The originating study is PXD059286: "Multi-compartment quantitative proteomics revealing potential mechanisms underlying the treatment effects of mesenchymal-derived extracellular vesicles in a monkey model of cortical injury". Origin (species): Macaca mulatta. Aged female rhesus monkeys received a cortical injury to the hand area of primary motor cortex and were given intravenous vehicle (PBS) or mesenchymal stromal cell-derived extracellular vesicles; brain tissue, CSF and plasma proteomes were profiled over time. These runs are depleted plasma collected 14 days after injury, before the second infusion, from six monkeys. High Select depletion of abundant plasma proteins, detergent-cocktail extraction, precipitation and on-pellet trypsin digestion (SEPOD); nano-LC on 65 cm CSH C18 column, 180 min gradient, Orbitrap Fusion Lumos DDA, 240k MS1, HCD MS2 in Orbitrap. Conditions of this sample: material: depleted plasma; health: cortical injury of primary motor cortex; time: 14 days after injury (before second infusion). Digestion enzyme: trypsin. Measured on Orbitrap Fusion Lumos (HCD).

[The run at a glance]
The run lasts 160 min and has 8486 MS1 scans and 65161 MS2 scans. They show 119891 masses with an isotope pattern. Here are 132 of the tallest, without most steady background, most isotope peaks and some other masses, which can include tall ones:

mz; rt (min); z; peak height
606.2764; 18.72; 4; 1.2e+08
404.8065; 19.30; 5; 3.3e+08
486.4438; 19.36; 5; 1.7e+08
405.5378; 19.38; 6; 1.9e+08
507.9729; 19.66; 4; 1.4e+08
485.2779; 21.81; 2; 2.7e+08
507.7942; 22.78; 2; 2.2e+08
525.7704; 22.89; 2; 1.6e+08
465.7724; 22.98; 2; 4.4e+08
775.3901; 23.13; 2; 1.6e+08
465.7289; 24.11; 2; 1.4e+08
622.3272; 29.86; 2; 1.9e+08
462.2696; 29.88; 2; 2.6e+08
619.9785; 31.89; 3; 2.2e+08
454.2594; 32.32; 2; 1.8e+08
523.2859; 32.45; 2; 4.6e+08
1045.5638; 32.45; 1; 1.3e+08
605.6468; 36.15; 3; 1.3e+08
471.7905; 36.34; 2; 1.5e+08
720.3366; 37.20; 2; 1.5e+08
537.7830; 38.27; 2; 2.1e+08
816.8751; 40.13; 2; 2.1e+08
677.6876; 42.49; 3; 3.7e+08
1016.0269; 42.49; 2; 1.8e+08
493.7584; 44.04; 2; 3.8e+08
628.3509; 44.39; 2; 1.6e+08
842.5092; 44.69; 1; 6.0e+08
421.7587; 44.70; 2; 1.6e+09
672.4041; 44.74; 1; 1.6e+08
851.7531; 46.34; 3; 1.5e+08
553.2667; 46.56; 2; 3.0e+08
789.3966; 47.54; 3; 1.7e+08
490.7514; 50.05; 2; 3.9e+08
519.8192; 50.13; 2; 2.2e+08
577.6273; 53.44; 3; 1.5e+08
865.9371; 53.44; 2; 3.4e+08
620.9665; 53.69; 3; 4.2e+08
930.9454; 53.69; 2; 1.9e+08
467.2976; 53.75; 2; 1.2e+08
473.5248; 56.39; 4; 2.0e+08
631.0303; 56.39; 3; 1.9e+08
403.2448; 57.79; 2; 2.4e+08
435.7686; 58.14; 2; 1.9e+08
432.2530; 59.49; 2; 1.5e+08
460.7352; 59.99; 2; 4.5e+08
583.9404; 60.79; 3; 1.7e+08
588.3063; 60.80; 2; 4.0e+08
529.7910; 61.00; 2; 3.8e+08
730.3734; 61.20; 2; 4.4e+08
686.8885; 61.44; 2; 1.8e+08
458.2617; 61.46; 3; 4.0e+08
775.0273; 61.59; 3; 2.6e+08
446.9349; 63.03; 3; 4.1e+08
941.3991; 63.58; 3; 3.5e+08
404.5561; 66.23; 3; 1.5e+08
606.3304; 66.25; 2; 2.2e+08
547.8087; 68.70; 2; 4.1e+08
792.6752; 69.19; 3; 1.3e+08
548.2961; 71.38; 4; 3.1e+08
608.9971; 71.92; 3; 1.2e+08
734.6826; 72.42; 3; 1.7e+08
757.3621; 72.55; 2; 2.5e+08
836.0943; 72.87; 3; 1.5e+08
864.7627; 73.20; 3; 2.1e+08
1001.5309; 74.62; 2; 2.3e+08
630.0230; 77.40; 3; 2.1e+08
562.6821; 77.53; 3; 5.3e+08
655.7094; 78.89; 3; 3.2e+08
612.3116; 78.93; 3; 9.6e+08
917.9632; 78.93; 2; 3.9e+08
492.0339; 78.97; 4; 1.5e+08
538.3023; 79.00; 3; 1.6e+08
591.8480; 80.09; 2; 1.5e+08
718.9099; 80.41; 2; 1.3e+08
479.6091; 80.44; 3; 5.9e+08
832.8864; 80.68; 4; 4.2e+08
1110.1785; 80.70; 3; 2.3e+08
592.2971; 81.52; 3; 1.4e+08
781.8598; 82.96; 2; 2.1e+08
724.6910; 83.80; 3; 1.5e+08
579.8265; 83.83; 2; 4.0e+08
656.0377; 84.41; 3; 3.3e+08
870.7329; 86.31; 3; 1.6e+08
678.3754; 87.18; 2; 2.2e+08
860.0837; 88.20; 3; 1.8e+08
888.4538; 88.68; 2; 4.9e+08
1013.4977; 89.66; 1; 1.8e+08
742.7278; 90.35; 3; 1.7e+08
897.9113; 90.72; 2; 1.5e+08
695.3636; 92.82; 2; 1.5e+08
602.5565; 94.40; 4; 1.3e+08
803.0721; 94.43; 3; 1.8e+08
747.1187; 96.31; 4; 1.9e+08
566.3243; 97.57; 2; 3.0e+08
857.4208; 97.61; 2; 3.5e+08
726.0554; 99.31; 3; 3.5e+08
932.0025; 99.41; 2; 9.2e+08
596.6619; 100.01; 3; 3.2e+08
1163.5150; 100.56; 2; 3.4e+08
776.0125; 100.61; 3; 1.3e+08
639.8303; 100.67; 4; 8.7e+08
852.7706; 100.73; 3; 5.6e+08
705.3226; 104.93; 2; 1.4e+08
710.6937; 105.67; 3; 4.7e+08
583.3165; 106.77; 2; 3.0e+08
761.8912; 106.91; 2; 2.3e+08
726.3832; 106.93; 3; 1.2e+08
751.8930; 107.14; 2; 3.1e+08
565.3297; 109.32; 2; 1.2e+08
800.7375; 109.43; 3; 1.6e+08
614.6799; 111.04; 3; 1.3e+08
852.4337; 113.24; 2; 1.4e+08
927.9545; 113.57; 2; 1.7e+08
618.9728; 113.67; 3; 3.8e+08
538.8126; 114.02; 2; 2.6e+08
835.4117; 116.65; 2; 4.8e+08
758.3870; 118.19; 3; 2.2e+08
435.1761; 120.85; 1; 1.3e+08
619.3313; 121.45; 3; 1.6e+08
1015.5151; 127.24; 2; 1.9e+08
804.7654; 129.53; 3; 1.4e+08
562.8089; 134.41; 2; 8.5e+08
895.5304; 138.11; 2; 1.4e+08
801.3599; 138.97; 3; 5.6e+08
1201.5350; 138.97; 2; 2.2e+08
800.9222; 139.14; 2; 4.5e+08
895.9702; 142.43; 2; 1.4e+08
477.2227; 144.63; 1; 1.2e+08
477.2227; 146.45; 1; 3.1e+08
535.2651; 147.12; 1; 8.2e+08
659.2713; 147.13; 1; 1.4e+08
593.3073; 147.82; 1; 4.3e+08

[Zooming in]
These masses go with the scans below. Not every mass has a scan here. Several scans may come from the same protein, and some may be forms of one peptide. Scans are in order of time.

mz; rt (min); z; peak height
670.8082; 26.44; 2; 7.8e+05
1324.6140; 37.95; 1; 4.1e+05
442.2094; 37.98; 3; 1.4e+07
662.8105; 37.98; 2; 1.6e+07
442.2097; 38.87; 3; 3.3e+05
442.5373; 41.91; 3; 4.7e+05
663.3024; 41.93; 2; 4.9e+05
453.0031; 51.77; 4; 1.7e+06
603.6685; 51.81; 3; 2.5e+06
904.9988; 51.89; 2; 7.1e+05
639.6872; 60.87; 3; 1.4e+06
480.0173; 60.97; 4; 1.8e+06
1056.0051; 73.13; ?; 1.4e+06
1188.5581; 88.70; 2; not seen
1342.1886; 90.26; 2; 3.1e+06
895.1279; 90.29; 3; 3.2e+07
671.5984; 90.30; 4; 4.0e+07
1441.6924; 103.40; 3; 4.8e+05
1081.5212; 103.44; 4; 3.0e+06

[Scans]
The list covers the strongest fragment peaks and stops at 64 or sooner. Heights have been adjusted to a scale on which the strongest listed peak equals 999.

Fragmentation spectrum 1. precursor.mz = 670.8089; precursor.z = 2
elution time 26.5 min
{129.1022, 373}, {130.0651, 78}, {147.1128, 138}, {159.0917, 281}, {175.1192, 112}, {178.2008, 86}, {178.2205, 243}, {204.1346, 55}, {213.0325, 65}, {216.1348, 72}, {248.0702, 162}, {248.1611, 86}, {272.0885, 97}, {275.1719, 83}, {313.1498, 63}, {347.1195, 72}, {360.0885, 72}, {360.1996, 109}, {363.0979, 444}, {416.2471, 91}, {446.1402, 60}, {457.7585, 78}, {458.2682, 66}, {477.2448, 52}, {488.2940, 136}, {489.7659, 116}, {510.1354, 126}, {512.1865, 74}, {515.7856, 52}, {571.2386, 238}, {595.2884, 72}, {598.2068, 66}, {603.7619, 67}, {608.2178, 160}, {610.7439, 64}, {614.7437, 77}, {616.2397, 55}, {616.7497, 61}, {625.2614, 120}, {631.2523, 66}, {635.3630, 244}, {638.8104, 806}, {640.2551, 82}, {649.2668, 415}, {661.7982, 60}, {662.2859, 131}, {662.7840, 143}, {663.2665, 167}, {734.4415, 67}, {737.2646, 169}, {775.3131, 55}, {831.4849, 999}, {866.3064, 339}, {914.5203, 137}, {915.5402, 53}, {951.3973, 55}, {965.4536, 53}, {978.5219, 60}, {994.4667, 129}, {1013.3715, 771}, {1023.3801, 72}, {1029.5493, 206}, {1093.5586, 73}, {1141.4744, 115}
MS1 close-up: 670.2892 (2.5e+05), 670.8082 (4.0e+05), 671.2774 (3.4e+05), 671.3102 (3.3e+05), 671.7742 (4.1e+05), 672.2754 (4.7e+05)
Matched peaks:
* 175.1192 = y1 +R
* 360.1996 = y3 +NA
* 488.2940 = y4 +K
* 635.3630 = y5 +F
* 734.4415 = y6 +V
* 831.4849 = y7 +P
* 416.2471 = y7(2+)
* 978.5219 = y8 +M(ox)
* 489.7659 = y8(2+)
* 1093.5586 = y9 +D
* 248.0702 = b2 +SC(cam)
* 363.0979 = b3 +D
* 510.1354 = b4 +M(ox)
* 914.5203 = y8-64
* 1029.5493 = y9-64
* 638.8104 = prec-64(2+)
* 661.7982 = prec-18(2+)
Proposed peptide: SC(cam)DM(ox)PVFKNAR 99%

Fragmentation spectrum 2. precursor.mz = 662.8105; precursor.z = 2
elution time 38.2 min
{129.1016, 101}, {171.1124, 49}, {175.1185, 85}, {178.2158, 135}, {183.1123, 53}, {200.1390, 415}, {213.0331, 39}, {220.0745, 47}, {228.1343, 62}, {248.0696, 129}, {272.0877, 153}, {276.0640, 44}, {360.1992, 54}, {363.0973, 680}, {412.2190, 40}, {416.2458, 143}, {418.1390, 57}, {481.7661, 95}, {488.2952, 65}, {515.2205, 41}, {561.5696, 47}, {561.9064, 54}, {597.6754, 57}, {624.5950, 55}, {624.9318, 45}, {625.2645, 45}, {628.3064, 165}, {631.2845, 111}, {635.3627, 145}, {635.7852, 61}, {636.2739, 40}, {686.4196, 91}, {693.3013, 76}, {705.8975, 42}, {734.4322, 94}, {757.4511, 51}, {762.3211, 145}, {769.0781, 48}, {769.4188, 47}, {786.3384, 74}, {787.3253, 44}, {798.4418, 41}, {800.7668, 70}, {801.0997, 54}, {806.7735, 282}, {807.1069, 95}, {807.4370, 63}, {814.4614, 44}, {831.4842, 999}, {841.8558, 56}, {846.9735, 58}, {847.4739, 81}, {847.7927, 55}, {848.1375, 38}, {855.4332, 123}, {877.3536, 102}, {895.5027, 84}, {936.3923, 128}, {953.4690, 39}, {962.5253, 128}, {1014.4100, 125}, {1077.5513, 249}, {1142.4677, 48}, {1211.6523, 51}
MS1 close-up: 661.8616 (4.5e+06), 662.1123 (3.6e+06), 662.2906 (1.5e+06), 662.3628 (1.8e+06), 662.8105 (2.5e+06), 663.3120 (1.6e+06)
Compared with scan 1, the neutral mass is about 16.00 Da lighter. Recurring here: that scan's b3, y1, y3, y4, y5, y6, y7 and y7(2+). Moved by the same mass, divided by the ion's charge: scan 1's y8 to 962.5253, y8(2+) to 481.7661, y9 to 1077.5513.
Matched peaks:
* 175.1185 = y1 +R
* 360.1992 = y3 +NA
* 488.2952 = y4 +K
* 635.3627 = y5 +F
* 734.4322 = y6 +V
* 831.4842 = y7 +P
* 416.2458 = y7(2+)
* 962.5253 = y8 +M
* 481.7661 = y8(2+)
* 1077.5513 = y9 +D
* 248.0696 = b2 +SC(cam)
* 363.0973 = b3 +D
* 814.4614 = y7-17
* 220.0745 = a2
* 276.0640 = int. C(cam)D
Proposed peptide: SC(cam)DMPVFKNAR 99%
Likely co-fragmented peptide: IGDQWDKQHDMGHMMR/3 at m/z 662.29, with b2 171.1124, y5 631.2845, y6 762.3211, y7 877.3536, y8 1014.4100, y9 1142.4677

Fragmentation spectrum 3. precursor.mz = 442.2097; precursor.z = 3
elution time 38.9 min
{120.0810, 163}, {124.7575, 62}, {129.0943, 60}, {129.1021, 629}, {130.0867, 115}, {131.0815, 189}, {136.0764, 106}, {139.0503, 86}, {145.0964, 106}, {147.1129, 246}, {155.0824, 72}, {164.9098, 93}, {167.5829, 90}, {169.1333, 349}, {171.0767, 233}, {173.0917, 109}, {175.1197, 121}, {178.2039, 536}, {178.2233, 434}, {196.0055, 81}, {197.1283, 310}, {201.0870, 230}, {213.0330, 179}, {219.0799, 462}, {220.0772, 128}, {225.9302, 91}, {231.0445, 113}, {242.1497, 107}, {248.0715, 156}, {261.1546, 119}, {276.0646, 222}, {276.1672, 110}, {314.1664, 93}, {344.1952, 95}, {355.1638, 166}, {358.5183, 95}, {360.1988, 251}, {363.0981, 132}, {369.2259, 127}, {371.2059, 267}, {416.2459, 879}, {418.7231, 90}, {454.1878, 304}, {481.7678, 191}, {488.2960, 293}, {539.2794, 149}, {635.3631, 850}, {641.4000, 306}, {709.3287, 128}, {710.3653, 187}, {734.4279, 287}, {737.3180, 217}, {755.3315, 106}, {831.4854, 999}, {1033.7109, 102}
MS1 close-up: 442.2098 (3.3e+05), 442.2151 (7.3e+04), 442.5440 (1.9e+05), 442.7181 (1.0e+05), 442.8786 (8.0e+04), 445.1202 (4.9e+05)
The same neutral mass as scan 2, in a different charge state. Recurring here: that scan's y1, y3, y4, y5, y6, y7, y7(2+) and y8(2+).
Matched peaks:
* 175.1197 = y1 +R
* 360.1988 = y3 +NA
* 488.2960 = y4 +K
* 635.3631 = y5 +F
* 734.4279 = y6 +V
* 831.4854 = y7 +P
* 416.2459 = y7(2+)
* 481.7678 = y8(2+) +M
* 539.2794 = y9(2+) +D
* 248.0715 = b2 +SC(cam)
* 363.0981 = b3 +D
* 220.0772 = a2
* 344.1952 = int. PVF
* 120.0810 = Imm-F
Proposed peptide: SC(cam)DMPVFKNAR 99%

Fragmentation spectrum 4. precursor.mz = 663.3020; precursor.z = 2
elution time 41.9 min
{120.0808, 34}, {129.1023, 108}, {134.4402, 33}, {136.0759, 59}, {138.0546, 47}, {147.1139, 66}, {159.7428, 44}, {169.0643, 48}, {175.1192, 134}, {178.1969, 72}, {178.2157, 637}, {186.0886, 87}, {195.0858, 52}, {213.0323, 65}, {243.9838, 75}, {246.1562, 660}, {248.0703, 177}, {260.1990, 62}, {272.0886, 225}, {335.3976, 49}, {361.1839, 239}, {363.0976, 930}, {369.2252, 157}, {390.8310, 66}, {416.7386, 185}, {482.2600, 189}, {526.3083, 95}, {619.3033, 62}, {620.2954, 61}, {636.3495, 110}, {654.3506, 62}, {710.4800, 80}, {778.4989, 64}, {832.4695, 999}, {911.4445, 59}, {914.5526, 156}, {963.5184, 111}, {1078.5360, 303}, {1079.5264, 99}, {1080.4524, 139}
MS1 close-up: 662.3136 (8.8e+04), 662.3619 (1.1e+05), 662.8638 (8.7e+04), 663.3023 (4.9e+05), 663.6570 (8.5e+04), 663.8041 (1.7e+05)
Compared with scan 3, the neutral mass is about 0.98 Da heavier. Recurring here: that scan's b2, b3 and y1. Moved by the same mass, divided by the ion's charge: that scan's y3 to 361.1839, y5 to 636.3495, y7 to 832.4695, y7(2+) to 416.7386, y8(2+) to 482.2600.
Matched peaks:
* 175.1192 = y1 +R
* 246.1562 = y2 +A
* 361.1839 = y3 +N(deam)
* 636.3495 = y5 +FK
* 832.4695 = y7 +PV
* 416.7386 = y7(2+)
* 963.5184 = y8 +M
* 482.2600 = y8(2+)
* 1078.5360 = y9 +D
* 248.0703 = b2 +SC(cam)
* 363.0976 = b3 +D
* 1080.4524 = b9
* 120.0808 = Imm-F
Proposed peptide: SC(cam)DMPVFKN(deam)AR 99%

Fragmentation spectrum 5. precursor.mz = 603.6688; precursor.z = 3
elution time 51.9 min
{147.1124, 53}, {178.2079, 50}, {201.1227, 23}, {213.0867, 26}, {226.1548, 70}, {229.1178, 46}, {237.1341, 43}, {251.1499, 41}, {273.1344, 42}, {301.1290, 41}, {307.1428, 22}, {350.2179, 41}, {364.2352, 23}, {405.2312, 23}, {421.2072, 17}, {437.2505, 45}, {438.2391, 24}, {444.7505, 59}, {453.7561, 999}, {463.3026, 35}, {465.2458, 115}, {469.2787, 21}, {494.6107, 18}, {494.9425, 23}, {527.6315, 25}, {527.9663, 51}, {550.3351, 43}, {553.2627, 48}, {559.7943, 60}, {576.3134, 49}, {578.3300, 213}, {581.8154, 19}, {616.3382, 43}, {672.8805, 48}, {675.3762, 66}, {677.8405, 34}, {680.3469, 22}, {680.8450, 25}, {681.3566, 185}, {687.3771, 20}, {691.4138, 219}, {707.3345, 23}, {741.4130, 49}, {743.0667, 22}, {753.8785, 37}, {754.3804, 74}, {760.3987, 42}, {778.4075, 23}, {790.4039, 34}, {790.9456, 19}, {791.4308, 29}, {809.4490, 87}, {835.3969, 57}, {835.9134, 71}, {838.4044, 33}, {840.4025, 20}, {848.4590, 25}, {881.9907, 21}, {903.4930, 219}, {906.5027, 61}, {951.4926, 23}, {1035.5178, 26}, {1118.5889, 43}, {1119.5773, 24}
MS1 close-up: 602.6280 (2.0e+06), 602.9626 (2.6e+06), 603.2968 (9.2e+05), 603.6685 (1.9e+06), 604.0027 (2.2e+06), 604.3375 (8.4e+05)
Matched peaks:
* 147.1124 = y1 +K
* 438.2391 = y3 +QY
* 553.2627 = y4 +D
* 681.3566 = y5 +K
* 809.4490 = y6 +K
* 405.2312 = y6(2+)
* 906.5027 = y7 +P
* 453.7561 = y7(2+)
* 1118.5889 = y9 +PD
* 559.7943 = y9(2+)
* 616.3382 = y10(2+) +L
* 672.8805 = y11(2+) +L
* 741.4130 = y12(2+) +H
* 494.6107 = y12(3+)
* 790.9456 = y13(2+) +V
* 527.6315 = y13(3+)
* 848.4590 = y14(2+) +D
* 229.1178 = b2 +ID
* 465.2458 = b4 +VH
* 578.3300 = b5 +L
* 691.4138 = b6 +L
* 903.4930 = b8 +PD
* 421.2072 = y3-17
* 791.4308 = y6-18
* 444.7505 = y7-18(2+)
* 201.1227 = a2
* 437.2505 = a4
* 550.3351 = a5
* 213.0867 = int. PD
* 226.1548 = int. PK
* 237.1341 = int. VH
* 251.1499 = int. HL
* 350.2179 = int. VHL
* 364.2352 = int. HLL
* 463.3026 = int. VHLL
* 469.2787 = int. DPKK
* 760.3987 = int. PKKDQY
* 494.9425 = y12(3+) iso1
Proposed peptide: IDVHLLPDPKKDQYK 99%

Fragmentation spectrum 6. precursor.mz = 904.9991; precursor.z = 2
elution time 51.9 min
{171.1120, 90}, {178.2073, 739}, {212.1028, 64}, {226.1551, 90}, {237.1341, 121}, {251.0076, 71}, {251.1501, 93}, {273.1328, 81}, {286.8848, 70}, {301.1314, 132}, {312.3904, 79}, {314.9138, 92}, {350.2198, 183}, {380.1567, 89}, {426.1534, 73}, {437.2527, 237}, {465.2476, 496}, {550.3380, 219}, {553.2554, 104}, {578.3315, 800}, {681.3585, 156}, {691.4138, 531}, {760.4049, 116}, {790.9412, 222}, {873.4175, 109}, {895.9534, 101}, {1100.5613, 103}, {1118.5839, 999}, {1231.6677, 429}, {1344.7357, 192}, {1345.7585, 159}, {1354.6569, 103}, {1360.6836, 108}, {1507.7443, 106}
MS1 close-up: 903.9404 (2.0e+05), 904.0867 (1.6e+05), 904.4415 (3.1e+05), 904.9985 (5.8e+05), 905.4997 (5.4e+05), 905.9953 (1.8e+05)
Same neutral mass as scan 5, in a different charge state and at about the same time. Recurring here: scan 5's b4, b5, b6, y4, y5, y9 and y13(2+).
Matched peaks:
* 553.2554 = y4
* 681.3585 = y5 +K
* 1118.5839 = y9
* 1231.6677 = y10 +L
* 1344.7357 = y11 +L
* 790.9412 = y13(2+) +VH
* 465.2476 = b4
* 578.3315 = b5 +L
* 691.4138 = b6 +L
* 1100.5613 = y9-18
* 437.2527 = a4
* 550.3380 = a5
* 226.1551 = int. PK
* 237.1341 = int. VH
* 251.1501 = int. HL
* 350.2198 = int. VHL
Proposed peptide: IDVHLLPDPKKDQYK 90%

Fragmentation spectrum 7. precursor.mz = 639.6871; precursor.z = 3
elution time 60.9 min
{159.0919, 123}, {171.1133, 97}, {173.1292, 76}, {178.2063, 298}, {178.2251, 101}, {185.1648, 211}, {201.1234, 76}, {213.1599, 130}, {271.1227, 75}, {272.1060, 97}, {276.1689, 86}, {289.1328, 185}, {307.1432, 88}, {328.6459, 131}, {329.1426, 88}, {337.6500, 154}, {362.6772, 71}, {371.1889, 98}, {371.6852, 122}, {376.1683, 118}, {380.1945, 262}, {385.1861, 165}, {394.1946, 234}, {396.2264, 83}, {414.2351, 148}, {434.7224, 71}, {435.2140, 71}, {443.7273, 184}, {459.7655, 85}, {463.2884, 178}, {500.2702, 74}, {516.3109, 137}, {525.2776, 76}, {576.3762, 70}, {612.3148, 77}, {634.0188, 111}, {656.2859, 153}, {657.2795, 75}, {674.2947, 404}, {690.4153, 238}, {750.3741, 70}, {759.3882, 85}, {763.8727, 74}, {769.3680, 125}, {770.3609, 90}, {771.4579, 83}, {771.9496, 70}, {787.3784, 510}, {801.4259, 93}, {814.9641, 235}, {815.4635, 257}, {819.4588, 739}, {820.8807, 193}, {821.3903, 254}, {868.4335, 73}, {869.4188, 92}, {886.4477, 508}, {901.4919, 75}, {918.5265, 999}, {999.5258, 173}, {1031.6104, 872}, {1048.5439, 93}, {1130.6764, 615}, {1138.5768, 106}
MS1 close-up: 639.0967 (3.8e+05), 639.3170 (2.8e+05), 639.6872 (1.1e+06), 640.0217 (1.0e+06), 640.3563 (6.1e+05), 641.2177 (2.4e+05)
Matched peaks:
* 463.2884 = y4
* 576.3762 = y5 +L
* 690.4153 = y6 +N
* 819.4588 = y7 +E
* 918.5265 = y8 +V
* 459.7655 = y8(2+)
* 1031.6104 = y9 +I
* 516.3109 = y9(2+)
* 1130.6764 = y10 +V
* 771.4579 = y14(2+)
* 814.9641 = y15(2+) +S
* 289.1328 = b2 +C(cam)K
* 376.1683 = b3 +S
* 674.2947 = b6 +PNS
* 337.6500 = b6(2+)
* 787.3784 = b7 +I
* 394.1946 = b7(2+)
* 886.4477 = b8 +V
* 443.7273 = b8(2+)
* 999.5258 = b9 +I
* 500.2702 = b9(2+)
* 901.4919 = y8-17
* 271.1227 = b2-18
* 272.1060 = b2-17
* 656.2859 = b6-18
* 328.6459 = b6-18(2+)
* 329.1426 = b6-17(2+)
* 769.3680 = b7-18
* 770.3609 = b7-17
* 385.1861 = b7-18(2+)
* 868.4335 = b8-18
* 869.4188 = b8-17
* 434.7224 = b8-18(2+)
* 435.2140 = b8-17(2+)
* 759.3882 = a7
* 634.0188 = prec-17(3+)
* 173.1292 = int. SI-28
* 185.1648 = int. IV-28
* 201.1234 = int. SI
* 213.1599 = int. IV
* 414.2351 = int. NSIV
* 815.4635 = y15(2+) iso1
Proposed peptide: C(cam)KSPNSIVIVENLTSKK 99%

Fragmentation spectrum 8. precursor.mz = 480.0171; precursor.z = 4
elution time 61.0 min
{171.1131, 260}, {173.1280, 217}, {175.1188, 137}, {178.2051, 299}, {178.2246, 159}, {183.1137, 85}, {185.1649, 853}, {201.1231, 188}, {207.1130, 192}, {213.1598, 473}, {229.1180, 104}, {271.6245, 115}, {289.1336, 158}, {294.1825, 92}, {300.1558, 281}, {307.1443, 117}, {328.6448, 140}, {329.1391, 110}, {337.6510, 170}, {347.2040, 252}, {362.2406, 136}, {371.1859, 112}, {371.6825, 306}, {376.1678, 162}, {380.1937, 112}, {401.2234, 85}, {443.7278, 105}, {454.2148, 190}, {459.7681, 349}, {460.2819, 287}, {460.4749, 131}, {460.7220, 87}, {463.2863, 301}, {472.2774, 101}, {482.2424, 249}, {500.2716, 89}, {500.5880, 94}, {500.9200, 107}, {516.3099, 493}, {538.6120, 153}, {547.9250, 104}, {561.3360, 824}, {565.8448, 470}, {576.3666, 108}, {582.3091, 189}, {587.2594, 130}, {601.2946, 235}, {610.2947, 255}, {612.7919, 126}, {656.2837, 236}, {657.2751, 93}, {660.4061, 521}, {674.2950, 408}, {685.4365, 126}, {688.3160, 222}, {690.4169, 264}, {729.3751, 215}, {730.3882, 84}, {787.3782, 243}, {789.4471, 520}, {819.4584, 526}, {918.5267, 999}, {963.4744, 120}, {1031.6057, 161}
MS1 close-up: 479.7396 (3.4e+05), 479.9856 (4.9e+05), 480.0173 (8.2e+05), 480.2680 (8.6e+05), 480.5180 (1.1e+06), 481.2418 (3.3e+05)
Same neutral mass as scan 7, at another charge and at about the same time. The peaks in common include that scan's b9(2+), y4, y6, y7, y8, y8(2+), y9 and y9(2+).
Matched peaks:
* 362.2406 = y3 +SKK
* 463.2863 = y4 +T
* 690.4169 = y6 +NL
* 819.4584 = y7 +E
* 918.5267 = y8 +V
* 459.7681 = y8(2+)
* 1031.6057 = y9 +I
* 516.3099 = y9(2+)
* 565.8448 = y10(2+) +V
* 289.1336 = b2 +C(cam)K
* 376.1678 = b3 +S
* 587.2594 = b5 +PN
* 674.2950 = b6 +S
* 337.6510 = b6(2+)
* 787.3782 = b7 +I
* 443.7278 = b8(2+) +V
* 500.2716 = b9(2+) +I
* 401.2234 = y7-18(2+)
* 656.2837 = b6-18
* 328.6448 = b6-18(2+)
* 329.1391 = b6-17(2+)
Proposed peptide: C(cam)KSPNSIVIVENLTSKK 99%

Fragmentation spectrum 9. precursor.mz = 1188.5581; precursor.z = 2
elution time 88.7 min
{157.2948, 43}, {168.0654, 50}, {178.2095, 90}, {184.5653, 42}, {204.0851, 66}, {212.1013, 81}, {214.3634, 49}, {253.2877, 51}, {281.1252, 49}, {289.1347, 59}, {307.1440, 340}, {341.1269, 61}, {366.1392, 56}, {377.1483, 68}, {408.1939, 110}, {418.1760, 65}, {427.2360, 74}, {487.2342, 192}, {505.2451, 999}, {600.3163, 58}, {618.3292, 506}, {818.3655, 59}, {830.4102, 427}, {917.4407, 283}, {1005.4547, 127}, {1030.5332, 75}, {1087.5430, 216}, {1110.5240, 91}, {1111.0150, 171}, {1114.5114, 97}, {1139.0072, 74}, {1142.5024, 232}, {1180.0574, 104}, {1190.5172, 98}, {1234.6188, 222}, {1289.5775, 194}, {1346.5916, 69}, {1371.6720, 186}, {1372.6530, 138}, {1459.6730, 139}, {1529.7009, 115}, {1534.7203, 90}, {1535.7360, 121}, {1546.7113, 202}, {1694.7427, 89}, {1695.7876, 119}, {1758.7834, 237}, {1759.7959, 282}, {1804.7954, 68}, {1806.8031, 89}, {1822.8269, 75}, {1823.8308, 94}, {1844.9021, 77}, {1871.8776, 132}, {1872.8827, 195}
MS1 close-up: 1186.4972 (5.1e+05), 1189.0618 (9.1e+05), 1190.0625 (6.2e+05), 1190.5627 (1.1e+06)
Matched peaks:
* 307.1440 = y2 +C(cam)K
* 408.1939 = y3 +T
* 505.2451 = y4 +P
* 618.3292 = y5 +L
* 830.4102 = y7 +PD
* 917.4407 = y8 +S
* 1030.5332 = y9 +L
* 1087.5430 = y10 +G
* 1234.6188 = y11 +F
* 1371.6720 = y12 +H
* 1534.7203 = y13 +Y
* 1694.7427 = y14 +C(cam)
* 1822.8269 = y15 +Q
* 1110.5240 = y19(2+)
* 1139.0072 = y20(2+) +G
* 1005.4547 = b9
* 1142.5024 = b10 +H
* 1289.5775 = b11 +F
* 1346.5916 = b12 +G
* 1459.6730 = b13 +L
* 1546.7113 = b14 +S
* 1758.7834 = b16 +PD
* 1871.8776 = b17 +L
* 289.1347 = y2-18
* 487.2342 = y4-18
* 600.3163 = y5-18
* 1804.7954 = y15-18
* 1529.7009 = b14-17
* 1114.5114 = a10
* 1180.0574 = prec-17(2+)
* 212.1013 = int. PN
* 1535.7360 = y13 iso1
* 1759.7959 = b16 iso1
* 1823.8308 = y15 iso1
* 1872.8827 = b17 iso1
Proposed peptide: VGPNSVQC(cam)YHFGLSPDLPTC(cam)K 99%

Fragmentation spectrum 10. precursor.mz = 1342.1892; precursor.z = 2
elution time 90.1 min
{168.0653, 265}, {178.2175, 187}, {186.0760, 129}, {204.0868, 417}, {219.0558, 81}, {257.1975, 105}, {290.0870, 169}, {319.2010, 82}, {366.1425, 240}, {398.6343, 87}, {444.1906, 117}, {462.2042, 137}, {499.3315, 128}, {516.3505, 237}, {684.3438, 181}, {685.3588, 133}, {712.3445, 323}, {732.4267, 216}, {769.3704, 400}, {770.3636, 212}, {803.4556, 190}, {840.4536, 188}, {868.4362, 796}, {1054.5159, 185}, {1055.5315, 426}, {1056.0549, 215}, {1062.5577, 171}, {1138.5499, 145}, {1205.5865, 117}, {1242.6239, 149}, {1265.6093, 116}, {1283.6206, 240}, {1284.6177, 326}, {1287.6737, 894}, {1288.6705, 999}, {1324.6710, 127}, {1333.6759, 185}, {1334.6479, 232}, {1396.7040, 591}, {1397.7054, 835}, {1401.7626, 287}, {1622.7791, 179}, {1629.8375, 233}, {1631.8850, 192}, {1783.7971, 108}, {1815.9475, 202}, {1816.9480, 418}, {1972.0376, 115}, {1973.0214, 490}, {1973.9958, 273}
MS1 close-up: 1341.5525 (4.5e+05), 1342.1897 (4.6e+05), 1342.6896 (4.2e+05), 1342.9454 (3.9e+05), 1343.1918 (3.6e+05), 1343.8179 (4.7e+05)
Matched peaks:
* 516.3505 = y4
* 732.4267 = y6 +TD
* 803.4556 = y7 +A
* 1062.5577 = y9 +C(cam)V
* 1287.6737 = y11 +PQ
* 1815.9475 = y15
* 1972.0376 = y17 +GV
* 462.2042 = b4
* 712.3445 = b6 +IH
* 769.3704 = b7 +G
* 868.4362 = b8 +V
* 1054.5159 = b9 +W
* 1283.6206 = b11 +TQ
* 1396.7040 = b12 +L
* 257.1975 = y2-18
* 444.1906 = b4-18
* 1265.6093 = b11-18
* 1333.6759 = prec-17(2+)
* 1284.6177 = b11 iso1
* 1288.6705 = y11 iso1
* 1397.7054 = b12 iso1
* 1816.9480 = y15 iso1
Proposed peptide: SITC(cam)IHGVWTQLPQC(cam)VATDQLKK 99%

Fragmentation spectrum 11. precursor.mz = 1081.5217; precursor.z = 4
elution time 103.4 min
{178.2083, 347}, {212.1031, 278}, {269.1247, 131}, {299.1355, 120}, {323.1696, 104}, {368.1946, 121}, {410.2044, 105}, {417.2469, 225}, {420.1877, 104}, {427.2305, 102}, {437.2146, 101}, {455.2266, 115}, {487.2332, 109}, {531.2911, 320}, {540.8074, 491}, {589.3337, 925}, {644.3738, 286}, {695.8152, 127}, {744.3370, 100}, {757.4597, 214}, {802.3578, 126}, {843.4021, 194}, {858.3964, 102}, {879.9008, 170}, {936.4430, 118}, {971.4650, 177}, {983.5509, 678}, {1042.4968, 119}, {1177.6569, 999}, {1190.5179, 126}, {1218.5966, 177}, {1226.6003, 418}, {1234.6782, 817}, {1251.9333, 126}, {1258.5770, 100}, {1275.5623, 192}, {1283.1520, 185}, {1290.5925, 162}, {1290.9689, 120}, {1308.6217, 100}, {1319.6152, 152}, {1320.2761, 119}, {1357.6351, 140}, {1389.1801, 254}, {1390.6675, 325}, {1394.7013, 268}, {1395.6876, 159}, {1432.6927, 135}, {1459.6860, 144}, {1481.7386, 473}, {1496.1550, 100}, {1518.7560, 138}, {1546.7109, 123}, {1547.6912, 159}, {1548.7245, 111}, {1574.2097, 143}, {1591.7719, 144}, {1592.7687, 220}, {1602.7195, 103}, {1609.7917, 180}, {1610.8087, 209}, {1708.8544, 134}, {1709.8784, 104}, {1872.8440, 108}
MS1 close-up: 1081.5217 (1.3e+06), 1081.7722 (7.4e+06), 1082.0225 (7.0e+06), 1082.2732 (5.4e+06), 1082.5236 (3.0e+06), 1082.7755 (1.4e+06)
Matched peaks:
* 417.2469 = y4
* 531.2911 = y5 +N
* 644.3738 = y6 +L
* 757.4597 = y7 +L
* 983.5509 = y9 +PE
* 540.8074 = y10(2+) +P
* 1177.6569 = y11 +P
* 589.3337 = y11(2+)
* 1234.6782 = y12 +G
* 1394.7013 = y13 +C(cam)
* 1481.7386 = y14 +S
* 1609.7917 = y15 +Q
* 1708.8544 = y16 +V
* 1226.6003 = y22(2+)
* 1283.1520 = y23(2+) +L
* 1389.1801 = y25(2+) +PD
* 1432.6927 = y26(2+) +S
* 1042.4968 = y37(4+)
* 368.1946 = b4
* 455.2266 = b5 +S
* 1459.6860 = b13
* 1546.7109 = b14 +S
* 879.9008 = b16(2+) +PD
* 936.4430 = b17(2+) +L
* 1357.6351 = b24(2+)
* 1591.7719 = y15-18
* 1592.7687 = y15-17
* 437.2146 = b5-18
* 427.2305 = a5
* 212.1031 = int. PN
* 269.1247 = int. GPN
* 299.1355 = int. PNS
* 487.2332 = int. PTC(cam)K
* 744.3370 = int. PTC(cam)KEQ
* 1610.8087 = y15 iso1
Proposed peptide: VGPNSVQC(cam)YHFGLSPDLPTC(cam)KEQVQSC(cam)GPPPELLNGNVK 90%

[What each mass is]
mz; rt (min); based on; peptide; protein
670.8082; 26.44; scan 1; SC(cam)DM(ox)PVFKNAR; CFH
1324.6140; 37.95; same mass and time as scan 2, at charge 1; SC(cam)DMPVFKNAR; CFH
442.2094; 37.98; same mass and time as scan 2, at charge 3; SC(cam)DMPVFKNAR; CFH
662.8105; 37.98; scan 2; SC(cam)DMPVFKNAR; CFH
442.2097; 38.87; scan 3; SC(cam)DMPVFKNAR; CFH
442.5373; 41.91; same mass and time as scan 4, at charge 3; SC(cam)DMPVFKN(deam)AR; CFH
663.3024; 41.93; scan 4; SC(cam)DMPVFKN(deam)AR; CFH
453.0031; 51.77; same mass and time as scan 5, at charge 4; IDVHLLPDPKKDQYK; CFH
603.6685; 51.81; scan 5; IDVHLLPDPKKDQYK; CFH
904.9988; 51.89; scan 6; IDVHLLPDPKKDQYK; CFH
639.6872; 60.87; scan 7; C(cam)KSPNSIVIVENLTSKK; CFH
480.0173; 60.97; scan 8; C(cam)KSPNSIVIVENLTSKK; CFH
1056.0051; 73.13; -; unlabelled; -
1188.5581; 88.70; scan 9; VGPNSVQC(cam)YHFGLSPDLPTC(cam)K; CFH
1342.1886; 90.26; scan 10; SITC(cam)IHGVWTQLPQC(cam)VATDQLKK; CFH
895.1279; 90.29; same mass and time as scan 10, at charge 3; SITC(cam)IHGVWTQLPQC(cam)VATDQLKK; CFH
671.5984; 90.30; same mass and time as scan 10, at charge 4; SITC(cam)IHGVWTQLPQC(cam)VATDQLKK; CFH
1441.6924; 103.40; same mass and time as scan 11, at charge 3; VGPNSVQC(cam)YHFGLSPDLPTC(cam)KEQVQSC(cam)GPPPELLNGNVK; CFH
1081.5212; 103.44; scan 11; VGPNSVQC(cam)YHFGLSPDLPTC(cam)KEQVQSC(cam)GPPPELLNGNVK; CFH

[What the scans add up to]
- Scans 1, 2, 3, 4, 5, 6, 7, 8, 9, 10 and 11: 6 peptides of Complement factor H (CFH, H9H3P6). These scans cover residues 508-518, 574-588, 604-642 and 730-769 of its 1235 residues.